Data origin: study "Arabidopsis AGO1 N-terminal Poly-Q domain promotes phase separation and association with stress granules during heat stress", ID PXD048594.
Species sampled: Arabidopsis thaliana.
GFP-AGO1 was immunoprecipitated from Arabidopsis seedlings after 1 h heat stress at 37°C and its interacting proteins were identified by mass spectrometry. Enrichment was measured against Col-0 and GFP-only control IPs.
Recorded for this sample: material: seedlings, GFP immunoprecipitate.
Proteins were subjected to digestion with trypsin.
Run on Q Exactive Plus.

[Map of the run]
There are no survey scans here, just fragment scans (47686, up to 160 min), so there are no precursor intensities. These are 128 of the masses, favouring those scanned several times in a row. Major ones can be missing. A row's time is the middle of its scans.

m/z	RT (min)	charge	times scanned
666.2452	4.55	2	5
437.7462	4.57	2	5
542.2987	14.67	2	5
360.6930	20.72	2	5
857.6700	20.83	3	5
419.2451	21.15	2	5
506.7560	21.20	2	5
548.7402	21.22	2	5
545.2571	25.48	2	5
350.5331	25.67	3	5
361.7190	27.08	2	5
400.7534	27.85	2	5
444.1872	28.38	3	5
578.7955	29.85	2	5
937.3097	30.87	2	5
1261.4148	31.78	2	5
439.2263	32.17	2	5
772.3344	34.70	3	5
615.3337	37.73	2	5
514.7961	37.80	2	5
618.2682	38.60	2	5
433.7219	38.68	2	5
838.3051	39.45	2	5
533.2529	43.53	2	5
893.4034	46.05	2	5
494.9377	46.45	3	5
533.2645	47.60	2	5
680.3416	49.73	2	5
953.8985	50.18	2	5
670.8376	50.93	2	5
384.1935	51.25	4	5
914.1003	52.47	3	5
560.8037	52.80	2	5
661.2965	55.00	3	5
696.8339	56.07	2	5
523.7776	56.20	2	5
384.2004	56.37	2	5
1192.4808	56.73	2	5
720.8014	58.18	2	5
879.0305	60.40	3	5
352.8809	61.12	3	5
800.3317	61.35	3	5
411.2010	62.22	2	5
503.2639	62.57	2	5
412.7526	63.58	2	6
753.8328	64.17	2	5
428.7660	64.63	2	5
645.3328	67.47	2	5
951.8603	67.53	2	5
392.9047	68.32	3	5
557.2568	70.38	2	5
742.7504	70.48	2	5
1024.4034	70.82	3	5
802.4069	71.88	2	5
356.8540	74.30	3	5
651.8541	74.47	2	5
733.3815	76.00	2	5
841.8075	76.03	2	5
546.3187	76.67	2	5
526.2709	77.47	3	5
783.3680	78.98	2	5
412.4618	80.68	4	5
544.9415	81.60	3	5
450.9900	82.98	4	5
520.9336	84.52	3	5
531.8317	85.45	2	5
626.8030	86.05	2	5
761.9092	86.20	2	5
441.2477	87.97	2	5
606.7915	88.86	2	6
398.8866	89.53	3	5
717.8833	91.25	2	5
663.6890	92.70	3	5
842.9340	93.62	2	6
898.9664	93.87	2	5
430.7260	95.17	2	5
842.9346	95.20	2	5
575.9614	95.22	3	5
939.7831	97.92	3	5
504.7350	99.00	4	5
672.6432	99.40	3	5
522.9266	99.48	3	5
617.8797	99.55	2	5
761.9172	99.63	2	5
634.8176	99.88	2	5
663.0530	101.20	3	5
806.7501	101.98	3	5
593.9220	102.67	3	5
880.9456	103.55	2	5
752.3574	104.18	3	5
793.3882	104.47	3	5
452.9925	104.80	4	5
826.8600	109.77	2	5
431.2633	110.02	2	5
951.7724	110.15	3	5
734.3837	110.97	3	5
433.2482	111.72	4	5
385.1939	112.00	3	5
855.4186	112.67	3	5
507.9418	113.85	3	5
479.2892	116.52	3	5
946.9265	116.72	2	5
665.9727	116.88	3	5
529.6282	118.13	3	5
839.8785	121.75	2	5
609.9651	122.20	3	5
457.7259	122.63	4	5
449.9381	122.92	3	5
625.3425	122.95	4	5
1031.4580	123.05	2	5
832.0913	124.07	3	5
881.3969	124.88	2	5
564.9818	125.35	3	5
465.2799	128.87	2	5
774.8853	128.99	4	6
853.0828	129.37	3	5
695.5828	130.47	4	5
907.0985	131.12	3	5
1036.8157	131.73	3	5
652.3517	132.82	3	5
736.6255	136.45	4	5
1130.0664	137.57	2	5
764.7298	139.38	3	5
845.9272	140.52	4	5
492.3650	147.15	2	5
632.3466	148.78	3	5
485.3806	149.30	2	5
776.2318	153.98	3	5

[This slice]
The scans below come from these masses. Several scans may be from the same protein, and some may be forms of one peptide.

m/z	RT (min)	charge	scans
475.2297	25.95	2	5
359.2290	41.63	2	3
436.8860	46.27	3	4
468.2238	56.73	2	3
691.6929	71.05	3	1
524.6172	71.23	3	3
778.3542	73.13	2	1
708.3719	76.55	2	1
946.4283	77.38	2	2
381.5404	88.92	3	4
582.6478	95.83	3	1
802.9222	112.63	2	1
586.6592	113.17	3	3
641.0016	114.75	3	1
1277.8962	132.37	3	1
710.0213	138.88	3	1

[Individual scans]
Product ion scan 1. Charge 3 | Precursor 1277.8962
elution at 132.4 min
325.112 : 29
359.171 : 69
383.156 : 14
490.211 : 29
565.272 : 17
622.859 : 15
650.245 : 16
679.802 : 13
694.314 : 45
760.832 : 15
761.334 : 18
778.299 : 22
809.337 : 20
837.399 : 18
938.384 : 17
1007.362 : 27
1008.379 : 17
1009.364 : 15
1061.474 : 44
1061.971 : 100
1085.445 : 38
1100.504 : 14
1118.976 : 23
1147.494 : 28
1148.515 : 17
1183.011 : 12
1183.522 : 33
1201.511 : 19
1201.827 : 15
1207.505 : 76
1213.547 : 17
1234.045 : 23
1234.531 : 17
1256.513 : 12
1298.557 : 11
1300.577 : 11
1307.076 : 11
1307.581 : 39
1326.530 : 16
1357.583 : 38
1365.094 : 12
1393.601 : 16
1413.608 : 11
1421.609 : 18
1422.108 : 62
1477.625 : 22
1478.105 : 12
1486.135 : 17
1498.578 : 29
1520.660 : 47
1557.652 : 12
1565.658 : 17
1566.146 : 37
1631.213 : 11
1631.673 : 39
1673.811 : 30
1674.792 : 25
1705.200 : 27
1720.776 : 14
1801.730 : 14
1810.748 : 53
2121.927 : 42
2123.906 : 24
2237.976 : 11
Candidate: VIPNFMC(cam)QGGDFTAGN(deam)GTGGESIYGSKFEDENFER (prob. 0.98)
Protein: Peptidyl-prolyl cis-trans isomerase CYP18-3 (CYP18-3, P34790)
What each peak is: y19²⁺+i 1061.971 | int(PNF) 359.171 | y12 1520.660 | y5 694.314 | y19²⁺ 1061.474 | y19 2121.927 | y8 1085.445 | y11 1357.583 | y29²⁺+i 1566.146 | y22²⁺+i 1183.522 | int(PNFM) 490.211 | y21²⁺ 1147.494 | y20²⁺ 1118.976 | int(PNFMC(cam)Q) 778.299 | y6 809.337 | b11-H2O 1201.511 | y27²⁺ 1421.609 | y12²⁺+i 761.334 | y9 1213.547 | y29²⁺ 1565.658 | y4 565.272 | y7 938.384 | int(PNFMC(cam)) 650.245 | y12²⁺ 760.832 | y14 1720.776 | y33-NH3²⁺ 1801.730 | b27-H2O²⁺ 1365.094 | y22²⁺ 1183.011 | y24²⁺ 1307.076 | y24-NH3²⁺ 1298.557 | y10 1300.577

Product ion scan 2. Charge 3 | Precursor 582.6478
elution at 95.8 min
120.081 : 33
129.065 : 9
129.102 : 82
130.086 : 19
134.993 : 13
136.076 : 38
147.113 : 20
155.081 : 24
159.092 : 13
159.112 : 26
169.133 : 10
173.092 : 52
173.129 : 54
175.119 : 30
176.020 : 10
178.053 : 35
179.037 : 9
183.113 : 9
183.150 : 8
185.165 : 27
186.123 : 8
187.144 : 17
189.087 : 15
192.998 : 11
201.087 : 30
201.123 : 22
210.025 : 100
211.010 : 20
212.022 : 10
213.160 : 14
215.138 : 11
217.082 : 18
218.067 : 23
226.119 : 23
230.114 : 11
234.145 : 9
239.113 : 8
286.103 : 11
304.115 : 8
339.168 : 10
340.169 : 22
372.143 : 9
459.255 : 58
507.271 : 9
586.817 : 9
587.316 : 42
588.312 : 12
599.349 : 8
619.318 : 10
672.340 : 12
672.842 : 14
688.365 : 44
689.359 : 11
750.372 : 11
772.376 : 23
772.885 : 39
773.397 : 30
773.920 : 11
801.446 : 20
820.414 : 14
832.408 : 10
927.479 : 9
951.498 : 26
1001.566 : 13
Candidate: AESESLKSILTGAPQSK (prob. 0.99)
Protein: Dynamin-2B (DRP2B, Q9LQ55) (or a close relative)
What each peak is: y1-H2O 129.102 | y4 459.255 | a2 173.092 | y7 688.365 | y6 587.316 | b2 201.087 | int(GAP) 226.119 | y1 147.113 | y8 801.446 | y1-NH3 130.086 | y10 1001.566 | int(TGA) 230.114 | int(SES-H2O) 286.103 | b8 832.408 | b9-H2O 927.479 | y2 234.145 | int(SES) 304.115

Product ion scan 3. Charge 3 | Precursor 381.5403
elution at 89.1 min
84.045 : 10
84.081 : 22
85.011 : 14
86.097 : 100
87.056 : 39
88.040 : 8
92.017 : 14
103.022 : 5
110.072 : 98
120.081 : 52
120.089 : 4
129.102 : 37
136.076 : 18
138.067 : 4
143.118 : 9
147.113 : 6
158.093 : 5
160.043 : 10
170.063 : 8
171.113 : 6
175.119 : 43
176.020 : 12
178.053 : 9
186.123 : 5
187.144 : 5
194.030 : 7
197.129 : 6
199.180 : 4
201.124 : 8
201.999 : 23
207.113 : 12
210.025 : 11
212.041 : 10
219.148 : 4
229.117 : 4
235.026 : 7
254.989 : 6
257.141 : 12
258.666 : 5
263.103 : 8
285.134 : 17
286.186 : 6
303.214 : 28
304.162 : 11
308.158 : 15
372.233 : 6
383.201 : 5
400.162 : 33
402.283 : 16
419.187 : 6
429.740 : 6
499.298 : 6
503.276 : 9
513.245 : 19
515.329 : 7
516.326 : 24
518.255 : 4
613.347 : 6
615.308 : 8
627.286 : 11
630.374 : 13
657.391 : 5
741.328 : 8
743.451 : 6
Candidate: HFDLNNVKR (prob. 0.99)
Protein: Dynamin-2B (DRP2B, Q9LQ55) (or a close relative)
What each peak is: imm. L/I 86.097 | imm. H 110.072 | imm. F 120.081 | y1 175.119 | imm. N 87.056 | b3 400.162 | y2 303.214 | y4 516.326 | imm. K-NH3 84.081 | b4 513.245 | b2 285.134 | y3 402.283 | y5 630.374 | a2 257.141 | b5 627.286 | y8²⁺ 503.276 | imm. D 88.040 | int(DL-CO) 201.124 | int(FD) 263.103 | b6 741.328 | y7²⁺ 429.740 | y4-NH3 499.298 | y5-NH3 613.347 | y6²⁺ 372.233 | y6 743.451 | y2-NH3 286.186 | y1-NH3 158.093 | y4²⁺ 258.666 | int(DL) 229.117

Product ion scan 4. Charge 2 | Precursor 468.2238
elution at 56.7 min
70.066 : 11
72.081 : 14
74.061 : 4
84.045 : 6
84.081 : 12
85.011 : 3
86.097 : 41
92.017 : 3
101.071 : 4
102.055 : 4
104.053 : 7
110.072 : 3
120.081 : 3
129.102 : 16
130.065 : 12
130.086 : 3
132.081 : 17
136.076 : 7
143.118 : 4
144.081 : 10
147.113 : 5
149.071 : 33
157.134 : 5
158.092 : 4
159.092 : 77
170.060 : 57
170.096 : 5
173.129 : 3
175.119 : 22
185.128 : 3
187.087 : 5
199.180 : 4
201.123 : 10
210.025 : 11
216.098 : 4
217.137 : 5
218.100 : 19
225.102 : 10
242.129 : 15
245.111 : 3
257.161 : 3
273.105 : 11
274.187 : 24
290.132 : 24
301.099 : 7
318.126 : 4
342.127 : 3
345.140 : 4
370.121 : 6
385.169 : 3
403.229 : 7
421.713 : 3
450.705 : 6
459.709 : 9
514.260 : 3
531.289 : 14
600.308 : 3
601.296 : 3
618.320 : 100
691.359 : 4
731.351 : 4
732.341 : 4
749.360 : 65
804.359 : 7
Candidate: WMSQEVR (prob. 0.99)
Protein: Dynamin-2B (DRP2B, Q9LQ55) (or a close relative)
What each peak is: y5 618.320 | imm. W 159.092 | y6 749.360 | a2 290.132 | y2 274.187 | y1 175.119 | imm. V 72.081 | y4 531.289 | parent-NH3²⁺ 459.709 | imm. M 104.053 | y3 403.229 | imm. E-H2O 84.045 | imm. Q 101.071 | y6-H2O 731.351 | y1-NH3 158.092 | int(SQE) 345.140 | b2 318.126 | int(SQ) 216.098 | imm. E 102.055 | y4-NH3 514.260 | y5-NH3 601.296 | y2-NH3 257.161 | y5-H2O 600.308

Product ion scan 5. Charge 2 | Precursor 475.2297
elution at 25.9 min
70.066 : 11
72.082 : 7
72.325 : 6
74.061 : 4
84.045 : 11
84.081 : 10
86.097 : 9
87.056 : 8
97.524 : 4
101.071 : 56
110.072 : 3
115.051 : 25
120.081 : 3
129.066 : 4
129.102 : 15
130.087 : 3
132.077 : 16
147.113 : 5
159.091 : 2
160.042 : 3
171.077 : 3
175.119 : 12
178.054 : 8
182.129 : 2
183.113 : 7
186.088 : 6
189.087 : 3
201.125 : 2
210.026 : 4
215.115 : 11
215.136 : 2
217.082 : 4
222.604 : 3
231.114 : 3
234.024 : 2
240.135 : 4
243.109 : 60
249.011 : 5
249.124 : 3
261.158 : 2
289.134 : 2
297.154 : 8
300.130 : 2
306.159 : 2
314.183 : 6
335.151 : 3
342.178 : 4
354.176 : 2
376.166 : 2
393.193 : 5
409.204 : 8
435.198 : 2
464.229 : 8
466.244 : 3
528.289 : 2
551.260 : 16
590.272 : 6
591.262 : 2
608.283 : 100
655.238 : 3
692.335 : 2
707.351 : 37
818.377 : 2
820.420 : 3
Candidate: GGQVGSASMR (prob. 0.99)
Protein: Dynamin-2B (DRP2B, Q9LQ55)
What each peak is: y6 608.283 | b3 243.109 | imm. Q 101.071 | y7 707.351 | b2 115.051 | y5 551.260 | y1 175.119 | imm. Q-NH3 84.045 | a3 215.115 | y8-H2O²⁺ 409.204 | y4 464.229 | a2 87.056 | imm. V 72.082 | int(GQ) 186.088 | a4 314.183 | y6-H2O 590.272 | y3 393.193 | b4 342.178 | y7²⁺ 354.176 | y3-NH3 376.166 | y2 306.159 | y8-NH3 818.377 | y6-NH3 591.262 | y2-NH3 289.134

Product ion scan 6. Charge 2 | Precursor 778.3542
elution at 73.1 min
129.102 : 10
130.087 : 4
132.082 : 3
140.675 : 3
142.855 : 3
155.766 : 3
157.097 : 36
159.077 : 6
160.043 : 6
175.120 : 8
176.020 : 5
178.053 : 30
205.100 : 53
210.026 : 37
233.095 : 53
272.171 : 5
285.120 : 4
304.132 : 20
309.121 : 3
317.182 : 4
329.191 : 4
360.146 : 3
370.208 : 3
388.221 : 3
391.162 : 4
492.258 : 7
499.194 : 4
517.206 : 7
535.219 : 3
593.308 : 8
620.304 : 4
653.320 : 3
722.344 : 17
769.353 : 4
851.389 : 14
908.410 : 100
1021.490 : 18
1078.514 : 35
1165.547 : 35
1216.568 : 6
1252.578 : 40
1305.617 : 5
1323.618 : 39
Candidate: TMASSGIGEETYGPR (prob. 0.99)
Protein: 3-ketoacyl-CoA synthase 19 (KCS19, Q9LZ72)
What each peak is: y8 908.410 | a2 205.100 | b2 233.095 | y12 1252.578 | y13 1323.618 | y10 1078.514 | y11 1165.547 | b3 304.132 | y9 1021.490 | y6 722.344 | y7 851.389 | y5 593.308 | y1 175.120 | b6-H2O 517.206 | y4 492.258 | int(AS) 159.077 | y2 272.171 | y13-H2O 1305.617 | parent-H2O²⁺ 769.353 | y3 329.191 | b4 391.162 | b6 535.219

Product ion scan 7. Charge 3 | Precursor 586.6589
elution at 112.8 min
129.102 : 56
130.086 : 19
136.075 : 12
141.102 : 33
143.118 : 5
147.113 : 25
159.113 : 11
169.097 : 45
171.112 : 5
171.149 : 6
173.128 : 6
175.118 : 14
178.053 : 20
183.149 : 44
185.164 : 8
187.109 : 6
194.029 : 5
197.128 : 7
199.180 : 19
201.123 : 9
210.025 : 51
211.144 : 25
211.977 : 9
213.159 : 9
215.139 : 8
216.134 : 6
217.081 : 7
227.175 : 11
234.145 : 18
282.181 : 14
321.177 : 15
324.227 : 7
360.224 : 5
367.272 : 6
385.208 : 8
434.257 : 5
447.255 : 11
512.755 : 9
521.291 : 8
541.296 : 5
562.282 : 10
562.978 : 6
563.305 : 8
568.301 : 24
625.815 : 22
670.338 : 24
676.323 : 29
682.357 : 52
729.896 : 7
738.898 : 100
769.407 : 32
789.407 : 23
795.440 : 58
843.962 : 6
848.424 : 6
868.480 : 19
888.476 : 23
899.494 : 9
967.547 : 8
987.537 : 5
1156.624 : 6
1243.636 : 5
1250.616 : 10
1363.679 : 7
Candidate: APIIIDLSREESLSSK (prob. 0.99)
Protein: Dynamin-2B (DRP2B, Q9LQ55)
What each peak is: y13²⁺ 738.898 | y14²⁺ 795.440 | y1-H2O 129.102 | y12²⁺ 682.357 | b2 169.097 | int(PI-CO) 183.149 | a2 141.102 | int(PI) 211.144 | y1 147.113 | y10²⁺ 568.301 | y11²⁺ 625.815 | int(II-CO) 199.180 | y1-NH3 130.086 | y2 234.145 | y3 321.177 | b3 282.181 | int(II) 227.175 | y11 1250.616 | int(LS) 201.123 | y5 521.291 | int(PII) 324.227 | y13-H2O²⁺ 729.896 | int(ES) 217.081 | y15³⁺ 562.978 | y15²⁺ 843.962 | int(LS-CO) 173.128 | y2-H2O 216.134 | y4 434.257
Likely interfering peptide: KDSPLEVVVLNDSGGVK (3+), giving y4 360.224 | y5 447.255 | b5 541.296 | y6 562.282 | b6 670.338 | y7 676.323 | b7 769.407 | y8 789.407 | b8 868.480 | y9 888.476 | b9 967.547

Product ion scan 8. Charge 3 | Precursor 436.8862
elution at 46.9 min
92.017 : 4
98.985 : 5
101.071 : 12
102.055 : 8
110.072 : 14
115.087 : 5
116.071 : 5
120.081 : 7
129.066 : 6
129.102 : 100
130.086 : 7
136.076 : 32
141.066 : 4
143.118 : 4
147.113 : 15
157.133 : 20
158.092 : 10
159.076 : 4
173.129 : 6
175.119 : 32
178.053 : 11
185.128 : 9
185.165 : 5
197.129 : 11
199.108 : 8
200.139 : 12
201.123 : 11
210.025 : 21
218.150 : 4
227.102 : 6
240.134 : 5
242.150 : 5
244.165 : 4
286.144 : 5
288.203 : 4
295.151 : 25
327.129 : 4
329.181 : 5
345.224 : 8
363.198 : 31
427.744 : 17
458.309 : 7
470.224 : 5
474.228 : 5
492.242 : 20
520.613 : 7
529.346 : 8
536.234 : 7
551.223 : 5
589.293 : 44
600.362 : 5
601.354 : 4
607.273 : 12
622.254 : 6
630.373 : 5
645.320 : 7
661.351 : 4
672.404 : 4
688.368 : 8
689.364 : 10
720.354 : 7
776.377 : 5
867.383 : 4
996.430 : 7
Candidate: IAKEYDPESTR (prob. 0.99)
Protein: Dynamin-2B (DRP2B, Q9LQ55) (or a close relative)
What each peak is: y5 589.293 | imm. Y 136.076 | y1 175.119 | y3 363.198 | y5²⁺ 295.151 | a2 157.133 | y4 492.242 | y1-NH3 158.092 | b2 185.128 | imm. E 102.055 | int(KEYD) 536.234 | y8 996.430 | b6 720.354 | y5-H2O²⁺ 286.144 | y4-H2O 474.228 | int(AKE) 329.181 | y7 867.383

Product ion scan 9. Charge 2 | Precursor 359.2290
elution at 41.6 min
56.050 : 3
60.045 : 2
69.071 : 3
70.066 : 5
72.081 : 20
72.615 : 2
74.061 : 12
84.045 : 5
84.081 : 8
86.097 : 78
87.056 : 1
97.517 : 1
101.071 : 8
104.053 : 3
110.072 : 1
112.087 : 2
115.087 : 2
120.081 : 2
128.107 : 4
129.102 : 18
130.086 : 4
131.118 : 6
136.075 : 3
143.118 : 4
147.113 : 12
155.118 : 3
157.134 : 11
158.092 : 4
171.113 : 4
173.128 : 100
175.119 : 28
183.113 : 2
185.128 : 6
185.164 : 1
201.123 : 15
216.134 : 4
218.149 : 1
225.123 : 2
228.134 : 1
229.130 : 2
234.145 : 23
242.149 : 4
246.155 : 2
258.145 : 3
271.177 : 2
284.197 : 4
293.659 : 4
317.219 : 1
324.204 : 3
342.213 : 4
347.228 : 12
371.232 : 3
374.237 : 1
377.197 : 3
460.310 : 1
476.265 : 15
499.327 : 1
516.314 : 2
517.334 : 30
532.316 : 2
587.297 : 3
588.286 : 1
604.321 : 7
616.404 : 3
Candidate: TVGIISK (prob. 0.99)
Protein: Dynamin-2B (DRP2B, Q9LQ55)
What each peak is: a2 173.128 | imm. L/I 86.097 | y5 517.334 | y2 234.145 | imm. V 72.081 | y1-H2O 129.102 | b2 201.123 | y1 147.113 | a1 74.061 | y3 347.228 | imm. K-NH3 84.081 | int(GII) 284.197 | y2-H2O 216.134 | int(GI) 171.113 | int(GI-CO) 143.118 | y1-NH3 130.086 | b4 371.232 | y6 616.404 | b3 258.145 | b2-H2O 183.113 | imm. S 60.045 | y4 460.310 | y5-H2O 499.327

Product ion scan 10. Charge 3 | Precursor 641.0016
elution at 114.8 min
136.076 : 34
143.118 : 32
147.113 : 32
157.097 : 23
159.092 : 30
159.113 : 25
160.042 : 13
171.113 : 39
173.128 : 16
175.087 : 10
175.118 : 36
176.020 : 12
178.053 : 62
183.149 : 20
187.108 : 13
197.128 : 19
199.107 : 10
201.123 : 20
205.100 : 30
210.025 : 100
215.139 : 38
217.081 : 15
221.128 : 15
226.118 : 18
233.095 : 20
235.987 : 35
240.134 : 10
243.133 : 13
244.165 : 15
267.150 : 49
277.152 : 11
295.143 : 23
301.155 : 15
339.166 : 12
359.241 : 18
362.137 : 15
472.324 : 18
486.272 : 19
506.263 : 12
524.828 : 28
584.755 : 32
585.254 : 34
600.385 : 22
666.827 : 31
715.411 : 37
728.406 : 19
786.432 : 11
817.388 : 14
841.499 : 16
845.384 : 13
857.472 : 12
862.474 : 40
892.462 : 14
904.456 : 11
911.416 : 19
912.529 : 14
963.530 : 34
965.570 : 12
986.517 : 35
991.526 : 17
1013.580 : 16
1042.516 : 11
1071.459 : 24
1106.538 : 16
Candidate: IEKAGGEC(cam)LTFDQLALR (prob. 0.99)
Protein: Large ribosomal subunit protein eL18y (RPL18B, P42791) (or a close relative)
What each peak is: y7 862.474 | a2 215.139 | y6 715.411 | y1 175.118 | y8 963.530 | y5 600.385 | y3 359.241 | y4 472.324 | b15²⁺ 817.388 | b8 845.384 | b2 243.133 | y16²⁺ 904.456

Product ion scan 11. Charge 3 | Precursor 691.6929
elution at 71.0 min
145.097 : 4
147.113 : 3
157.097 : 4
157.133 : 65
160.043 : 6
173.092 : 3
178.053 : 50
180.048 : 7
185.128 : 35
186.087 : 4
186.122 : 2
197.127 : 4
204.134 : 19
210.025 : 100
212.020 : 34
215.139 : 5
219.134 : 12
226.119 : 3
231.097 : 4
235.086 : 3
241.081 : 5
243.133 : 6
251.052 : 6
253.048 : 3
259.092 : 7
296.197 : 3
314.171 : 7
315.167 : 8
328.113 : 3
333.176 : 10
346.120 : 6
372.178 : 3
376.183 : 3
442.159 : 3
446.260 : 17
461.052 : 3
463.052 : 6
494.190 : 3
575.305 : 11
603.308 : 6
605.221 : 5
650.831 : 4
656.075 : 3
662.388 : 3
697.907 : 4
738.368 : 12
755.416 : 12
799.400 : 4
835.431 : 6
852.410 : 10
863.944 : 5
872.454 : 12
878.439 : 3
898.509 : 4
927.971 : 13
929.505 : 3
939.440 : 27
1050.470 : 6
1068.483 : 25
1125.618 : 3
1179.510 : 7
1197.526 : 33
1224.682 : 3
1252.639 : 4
Candidate: VGSSSGKPTKPVVVADC(cam)GQLS (prob. 0.90)
Protein: Peptidyl-prolyl cis-trans isomerase CYP18-3 (CYP18-3, P34790)
What each peak is: b19²⁺ 927.971 | b16²⁺ 755.416 | y2 219.134 | b17²⁺ 835.431 | b7 603.308 | b18²⁺ 863.944 | b2 157.097 | b15²⁺ 697.907 | b10 929.505 | b13 1224.682 | b3-H2O 226.119 | b14²⁺ 662.388 | b12 1125.618
Likely interfering peptide: ALEESNYELEGK (2+), giving y1 147.113 | b2 185.128 | y2 204.134 | b3 314.171 | y3 333.176 | y4 446.260 | y5 575.305 | y6 738.368 | y7 852.410 | y8 939.440 | y9 1068.483 | y10 1197.526

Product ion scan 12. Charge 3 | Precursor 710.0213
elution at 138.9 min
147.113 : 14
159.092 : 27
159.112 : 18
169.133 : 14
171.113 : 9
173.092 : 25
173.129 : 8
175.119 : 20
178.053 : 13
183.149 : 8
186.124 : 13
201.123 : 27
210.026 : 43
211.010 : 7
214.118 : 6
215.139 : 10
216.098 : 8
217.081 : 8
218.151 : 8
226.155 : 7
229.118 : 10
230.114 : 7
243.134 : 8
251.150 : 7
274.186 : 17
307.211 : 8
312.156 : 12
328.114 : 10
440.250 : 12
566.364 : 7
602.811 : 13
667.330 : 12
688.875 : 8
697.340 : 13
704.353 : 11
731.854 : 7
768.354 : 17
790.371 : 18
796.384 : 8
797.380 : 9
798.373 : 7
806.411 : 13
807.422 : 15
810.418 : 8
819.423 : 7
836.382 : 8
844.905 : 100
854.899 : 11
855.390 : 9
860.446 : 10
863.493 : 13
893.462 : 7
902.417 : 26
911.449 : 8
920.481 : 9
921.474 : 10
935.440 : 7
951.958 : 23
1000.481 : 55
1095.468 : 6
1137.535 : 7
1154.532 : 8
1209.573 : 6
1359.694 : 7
Candidate: KPVDPEEELRWMSQEVR (prob. 0.99)
Protein: Dynamin-2B (DRP2B, Q9LQ55)
What each peak is: y13²⁺ 844.905 | y16²⁺ 1000.481 | imm. W 159.092 | int(EV-CO) 201.123 | y14²⁺ 902.417 | y15²⁺ 951.958 | y1 175.119 | b13-H2O²⁺ 790.371 | y2 274.186 | y9²⁺ 602.811 | b4 440.250 | int(PVD) 312.156 | y10²⁺ 667.330 | parent-NH3³⁺ 704.353 | b14-NH3²⁺ 854.899 | int(EV) 229.118 | int(EL-CO) 215.139 | y12²⁺ 796.384 | b3-H2O 307.211 | y13-NH3²⁺ 836.382 | int(SQ) 216.098 | int(EL) 243.134 | b2 226.155 | y7 935.440 | y11²⁺ 731.854

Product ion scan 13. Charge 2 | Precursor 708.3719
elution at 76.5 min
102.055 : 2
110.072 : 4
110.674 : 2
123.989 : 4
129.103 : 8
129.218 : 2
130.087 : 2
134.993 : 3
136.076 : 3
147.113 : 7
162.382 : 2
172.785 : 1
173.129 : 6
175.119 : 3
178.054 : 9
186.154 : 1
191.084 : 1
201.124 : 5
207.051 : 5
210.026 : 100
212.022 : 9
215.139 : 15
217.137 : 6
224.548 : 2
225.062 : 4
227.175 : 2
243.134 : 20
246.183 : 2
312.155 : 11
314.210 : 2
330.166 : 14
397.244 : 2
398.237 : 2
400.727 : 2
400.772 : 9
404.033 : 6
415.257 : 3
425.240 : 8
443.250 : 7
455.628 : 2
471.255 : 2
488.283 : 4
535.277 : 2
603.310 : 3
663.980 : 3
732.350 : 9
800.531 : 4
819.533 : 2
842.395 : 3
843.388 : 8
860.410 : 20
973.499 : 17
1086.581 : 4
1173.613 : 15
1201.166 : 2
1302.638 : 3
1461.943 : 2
Candidate: IESLIQEDQNVK (prob. 0.99)
Protein: Dynamin-2B (DRP2B, Q9LQ55) (or a close relative)
What each peak is: y7 860.410 | b2 243.134 | y8 973.499 | y10 1173.613 | a2 215.139 | b3 330.166 | b3-H2O 312.155 | y6 732.350 | y7-NH3 843.388 | b4-H2O 425.240 | y1-H2O 129.103 | b4 443.250 | y1 147.113 | int(SL-CO) 173.129 | int(SL) 201.124 | y9 1086.581 | y4 488.283 | y7-H2O 842.395 | y5 603.310 | a4 415.257 | imm. E 102.055 | y4-NH3 471.255 | y9-NH3²⁺ 535.277 | int(SLI) 314.210 | int(LI) 227.175 | y1-NH3 130.087 | y2 246.183

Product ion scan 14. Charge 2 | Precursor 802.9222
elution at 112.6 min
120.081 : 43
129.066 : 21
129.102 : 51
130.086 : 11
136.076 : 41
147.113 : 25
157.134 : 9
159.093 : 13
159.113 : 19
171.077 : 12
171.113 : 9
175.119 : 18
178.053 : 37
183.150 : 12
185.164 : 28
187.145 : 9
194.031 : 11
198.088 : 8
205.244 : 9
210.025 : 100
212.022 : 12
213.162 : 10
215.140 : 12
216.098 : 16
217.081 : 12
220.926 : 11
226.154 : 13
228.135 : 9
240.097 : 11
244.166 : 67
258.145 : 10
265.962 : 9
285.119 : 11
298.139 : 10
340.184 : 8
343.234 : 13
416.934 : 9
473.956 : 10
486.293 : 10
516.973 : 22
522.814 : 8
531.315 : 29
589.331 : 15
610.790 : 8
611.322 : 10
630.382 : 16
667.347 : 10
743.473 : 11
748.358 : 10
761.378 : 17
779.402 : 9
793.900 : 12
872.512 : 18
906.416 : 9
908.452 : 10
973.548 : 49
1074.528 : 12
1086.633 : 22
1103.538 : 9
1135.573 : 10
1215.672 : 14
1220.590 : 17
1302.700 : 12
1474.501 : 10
Candidate: GASSSELTEIVSTVPK (prob. 0.99)
Protein: Mitochondrial transcription termination factor family protein (AXX17_At1g55220, A0A178WFG8)
What each peak is: y2 244.166 | y1-H2O 129.102 | y9 973.548 | y5 531.315 | y1 147.113 | y10 1086.633 | b2 129.066 | y8 872.512 | b3 216.098 | y6 630.382 | y11 1215.672 | y2-H2O 226.154 | y3 343.234 | b11 1074.528 | y12 1302.700 | y7 743.473 | y1-NH3 130.086 | b4-H2O 285.119 | b3-H2O 198.088

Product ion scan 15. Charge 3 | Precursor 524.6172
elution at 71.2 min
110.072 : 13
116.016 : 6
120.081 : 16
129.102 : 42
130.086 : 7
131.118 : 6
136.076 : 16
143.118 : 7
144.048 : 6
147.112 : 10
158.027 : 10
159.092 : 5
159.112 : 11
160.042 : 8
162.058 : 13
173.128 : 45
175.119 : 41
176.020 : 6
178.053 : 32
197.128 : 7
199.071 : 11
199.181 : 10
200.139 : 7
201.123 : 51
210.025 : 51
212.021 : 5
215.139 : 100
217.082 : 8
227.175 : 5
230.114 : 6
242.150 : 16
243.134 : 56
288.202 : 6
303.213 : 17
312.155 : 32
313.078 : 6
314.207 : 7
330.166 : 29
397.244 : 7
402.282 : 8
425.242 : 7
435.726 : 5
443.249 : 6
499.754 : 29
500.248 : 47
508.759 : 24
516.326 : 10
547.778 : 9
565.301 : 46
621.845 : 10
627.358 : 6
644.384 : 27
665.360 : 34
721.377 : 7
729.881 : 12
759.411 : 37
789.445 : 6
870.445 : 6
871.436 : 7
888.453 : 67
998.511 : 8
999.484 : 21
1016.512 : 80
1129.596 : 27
Relative to scan 13, this peptide measures about 156.10 Da heavier. Recurring here: scan 13's b2, b3 and b4. Shifted by that mass: that scan's y1 to 303.213 (y2 here), y2 to 402.282 (y3 here), y4 to 644.384 (y5 here), y5 to 759.411 (y6 here), y6 to 888.453 (y7 here).
Candidate: IESLIQEDQNVKR (prob. 0.99)
Protein: Dynamin-2B (DRP2B, Q9LQ55) (or a close relative)
What each peak is: a2 215.139 | y8 1016.512 | y7 888.453 | b2 243.134 | int(SL) 201.123 | y8-NH3²⁺ 500.248 | y9²⁺ 565.301 | int(SL-CO) 173.128 | y1 175.119 | y6 759.411 | y11²⁺ 665.360 | b3-H2O 312.155 | y8-H2O²⁺ 499.754 | b3 330.166 | y5 644.384 | y9 1129.596 | y8²⁺ 508.759 | y8-NH3 999.484 | y2 303.213 | int(IQ) 242.150 | y12²⁺ 729.881 | int(ES-H2O) 199.071 | y4 516.326 | y10²⁺ 621.845 | int(LI-CO) 199.181 | int(ES) 217.082 | y3 402.282 | int(SLI) 314.207 | b4-H2O 425.242 | y7-H2O 870.445 | b4 443.249 | y5-NH3 627.358 | y7-H2O²⁺ 435.726 | int(LI) 227.175

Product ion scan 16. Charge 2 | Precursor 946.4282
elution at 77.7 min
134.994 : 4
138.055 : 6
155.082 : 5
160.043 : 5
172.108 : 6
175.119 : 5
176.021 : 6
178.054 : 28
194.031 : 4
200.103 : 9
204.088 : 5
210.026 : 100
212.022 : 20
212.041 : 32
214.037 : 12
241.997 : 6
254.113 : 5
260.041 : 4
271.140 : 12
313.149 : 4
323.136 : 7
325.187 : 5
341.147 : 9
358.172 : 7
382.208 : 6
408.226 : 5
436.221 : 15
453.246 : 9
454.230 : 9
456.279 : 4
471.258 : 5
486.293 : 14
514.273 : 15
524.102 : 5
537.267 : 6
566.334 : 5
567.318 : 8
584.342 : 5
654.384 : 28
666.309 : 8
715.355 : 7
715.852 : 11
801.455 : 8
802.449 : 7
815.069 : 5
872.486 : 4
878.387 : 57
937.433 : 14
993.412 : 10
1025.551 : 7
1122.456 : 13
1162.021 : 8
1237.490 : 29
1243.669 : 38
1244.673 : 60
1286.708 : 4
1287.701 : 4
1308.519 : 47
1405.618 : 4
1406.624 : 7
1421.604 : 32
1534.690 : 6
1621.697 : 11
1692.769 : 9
Candidate: QAASLLADEDPDETSSSR (prob. 0.99)
Protein: Dynamin-2B (DRP2B, Q9LQ55)
What each peak is: y8 878.387 | y12 1308.519 | y13 1421.604 | y11 1237.490 | y4 436.221 | parent-H2O²⁺ 937.433 | y10 1122.456 | b3 271.140 | y9 993.412 | y16 1692.769 | b5-NH3 454.230 | b5-H2O 453.246 | b2 200.103 | b4-NH3 341.147 | y6 666.309 | b6-NH3 567.318 | b4 358.172 | y14 1534.690 | y5 537.267 | a2 172.108 | b3-NH3 254.113 | b6 584.342 | b5 471.258 | y1 175.119 | b6-H2O 566.334

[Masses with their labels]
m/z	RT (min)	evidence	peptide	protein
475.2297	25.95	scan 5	GGQVGSASMR	DRP2B
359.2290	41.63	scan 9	TVGIISK	DRP2B
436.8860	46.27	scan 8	IAKEYDPESTR	DRP2B (or a close relative)
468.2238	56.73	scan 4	WMSQEVR	DRP2B (or a close relative)
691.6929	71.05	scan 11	VGSSSGKPTKPVVVADC(cam)GQLS	CYP18-3
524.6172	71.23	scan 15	IESLIQEDQNVKR	DRP2B (or a close relative)
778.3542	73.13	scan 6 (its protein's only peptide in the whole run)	TMASSGIGEETYGPR	KCS19 (rests on one peptide)
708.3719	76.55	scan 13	IESLIQEDQNVK	DRP2B (or a close relative)
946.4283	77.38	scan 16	QAASLLADEDPDETSSSR	DRP2B
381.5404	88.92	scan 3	HFDLNNVKR	DRP2B (or a close relative)
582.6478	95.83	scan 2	AESESLKSILTGAPQSK	DRP2B (or a close relative)
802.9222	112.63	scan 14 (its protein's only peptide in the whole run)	GASSSELTEIVSTVPK	Mitochondrial transcription termination factor family protein (A0A178WFG8) (rests on one peptide)
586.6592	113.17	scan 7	APIIIDLSREESLSSK	DRP2B
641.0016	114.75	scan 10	IEKAGGEC(cam)LTFDQLALR	RPL18B (or a close relative)
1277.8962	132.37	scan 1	VIPNFMC(cam)QGGDFTAGN(deam)GTGGESIYGSKFEDENFER	CYP18-3
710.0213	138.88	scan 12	KPVDPEEELRWMSQEVR	DRP2B

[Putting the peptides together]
- Scans 1 and 11: 2 peptides of Peptidyl-prolyl cis-trans isomerase CYP18-3 (CYP18-3, P34790). These scans cover residues 63-97 and 152-172 of its 172 residues.
- Scans 2, 3, 4, 5, 7, 8, 9, 12, 13, 15 and 16: 11 peptides of Dynamin-2B (DRP2B, Q9LQ55). These scans cover residues 16-33, 74-89, 188-205, 264-280, 383-391, 706-715, 729-745 and 791-803 of its 920 residues. 6 of the peptides could also come from a close relative.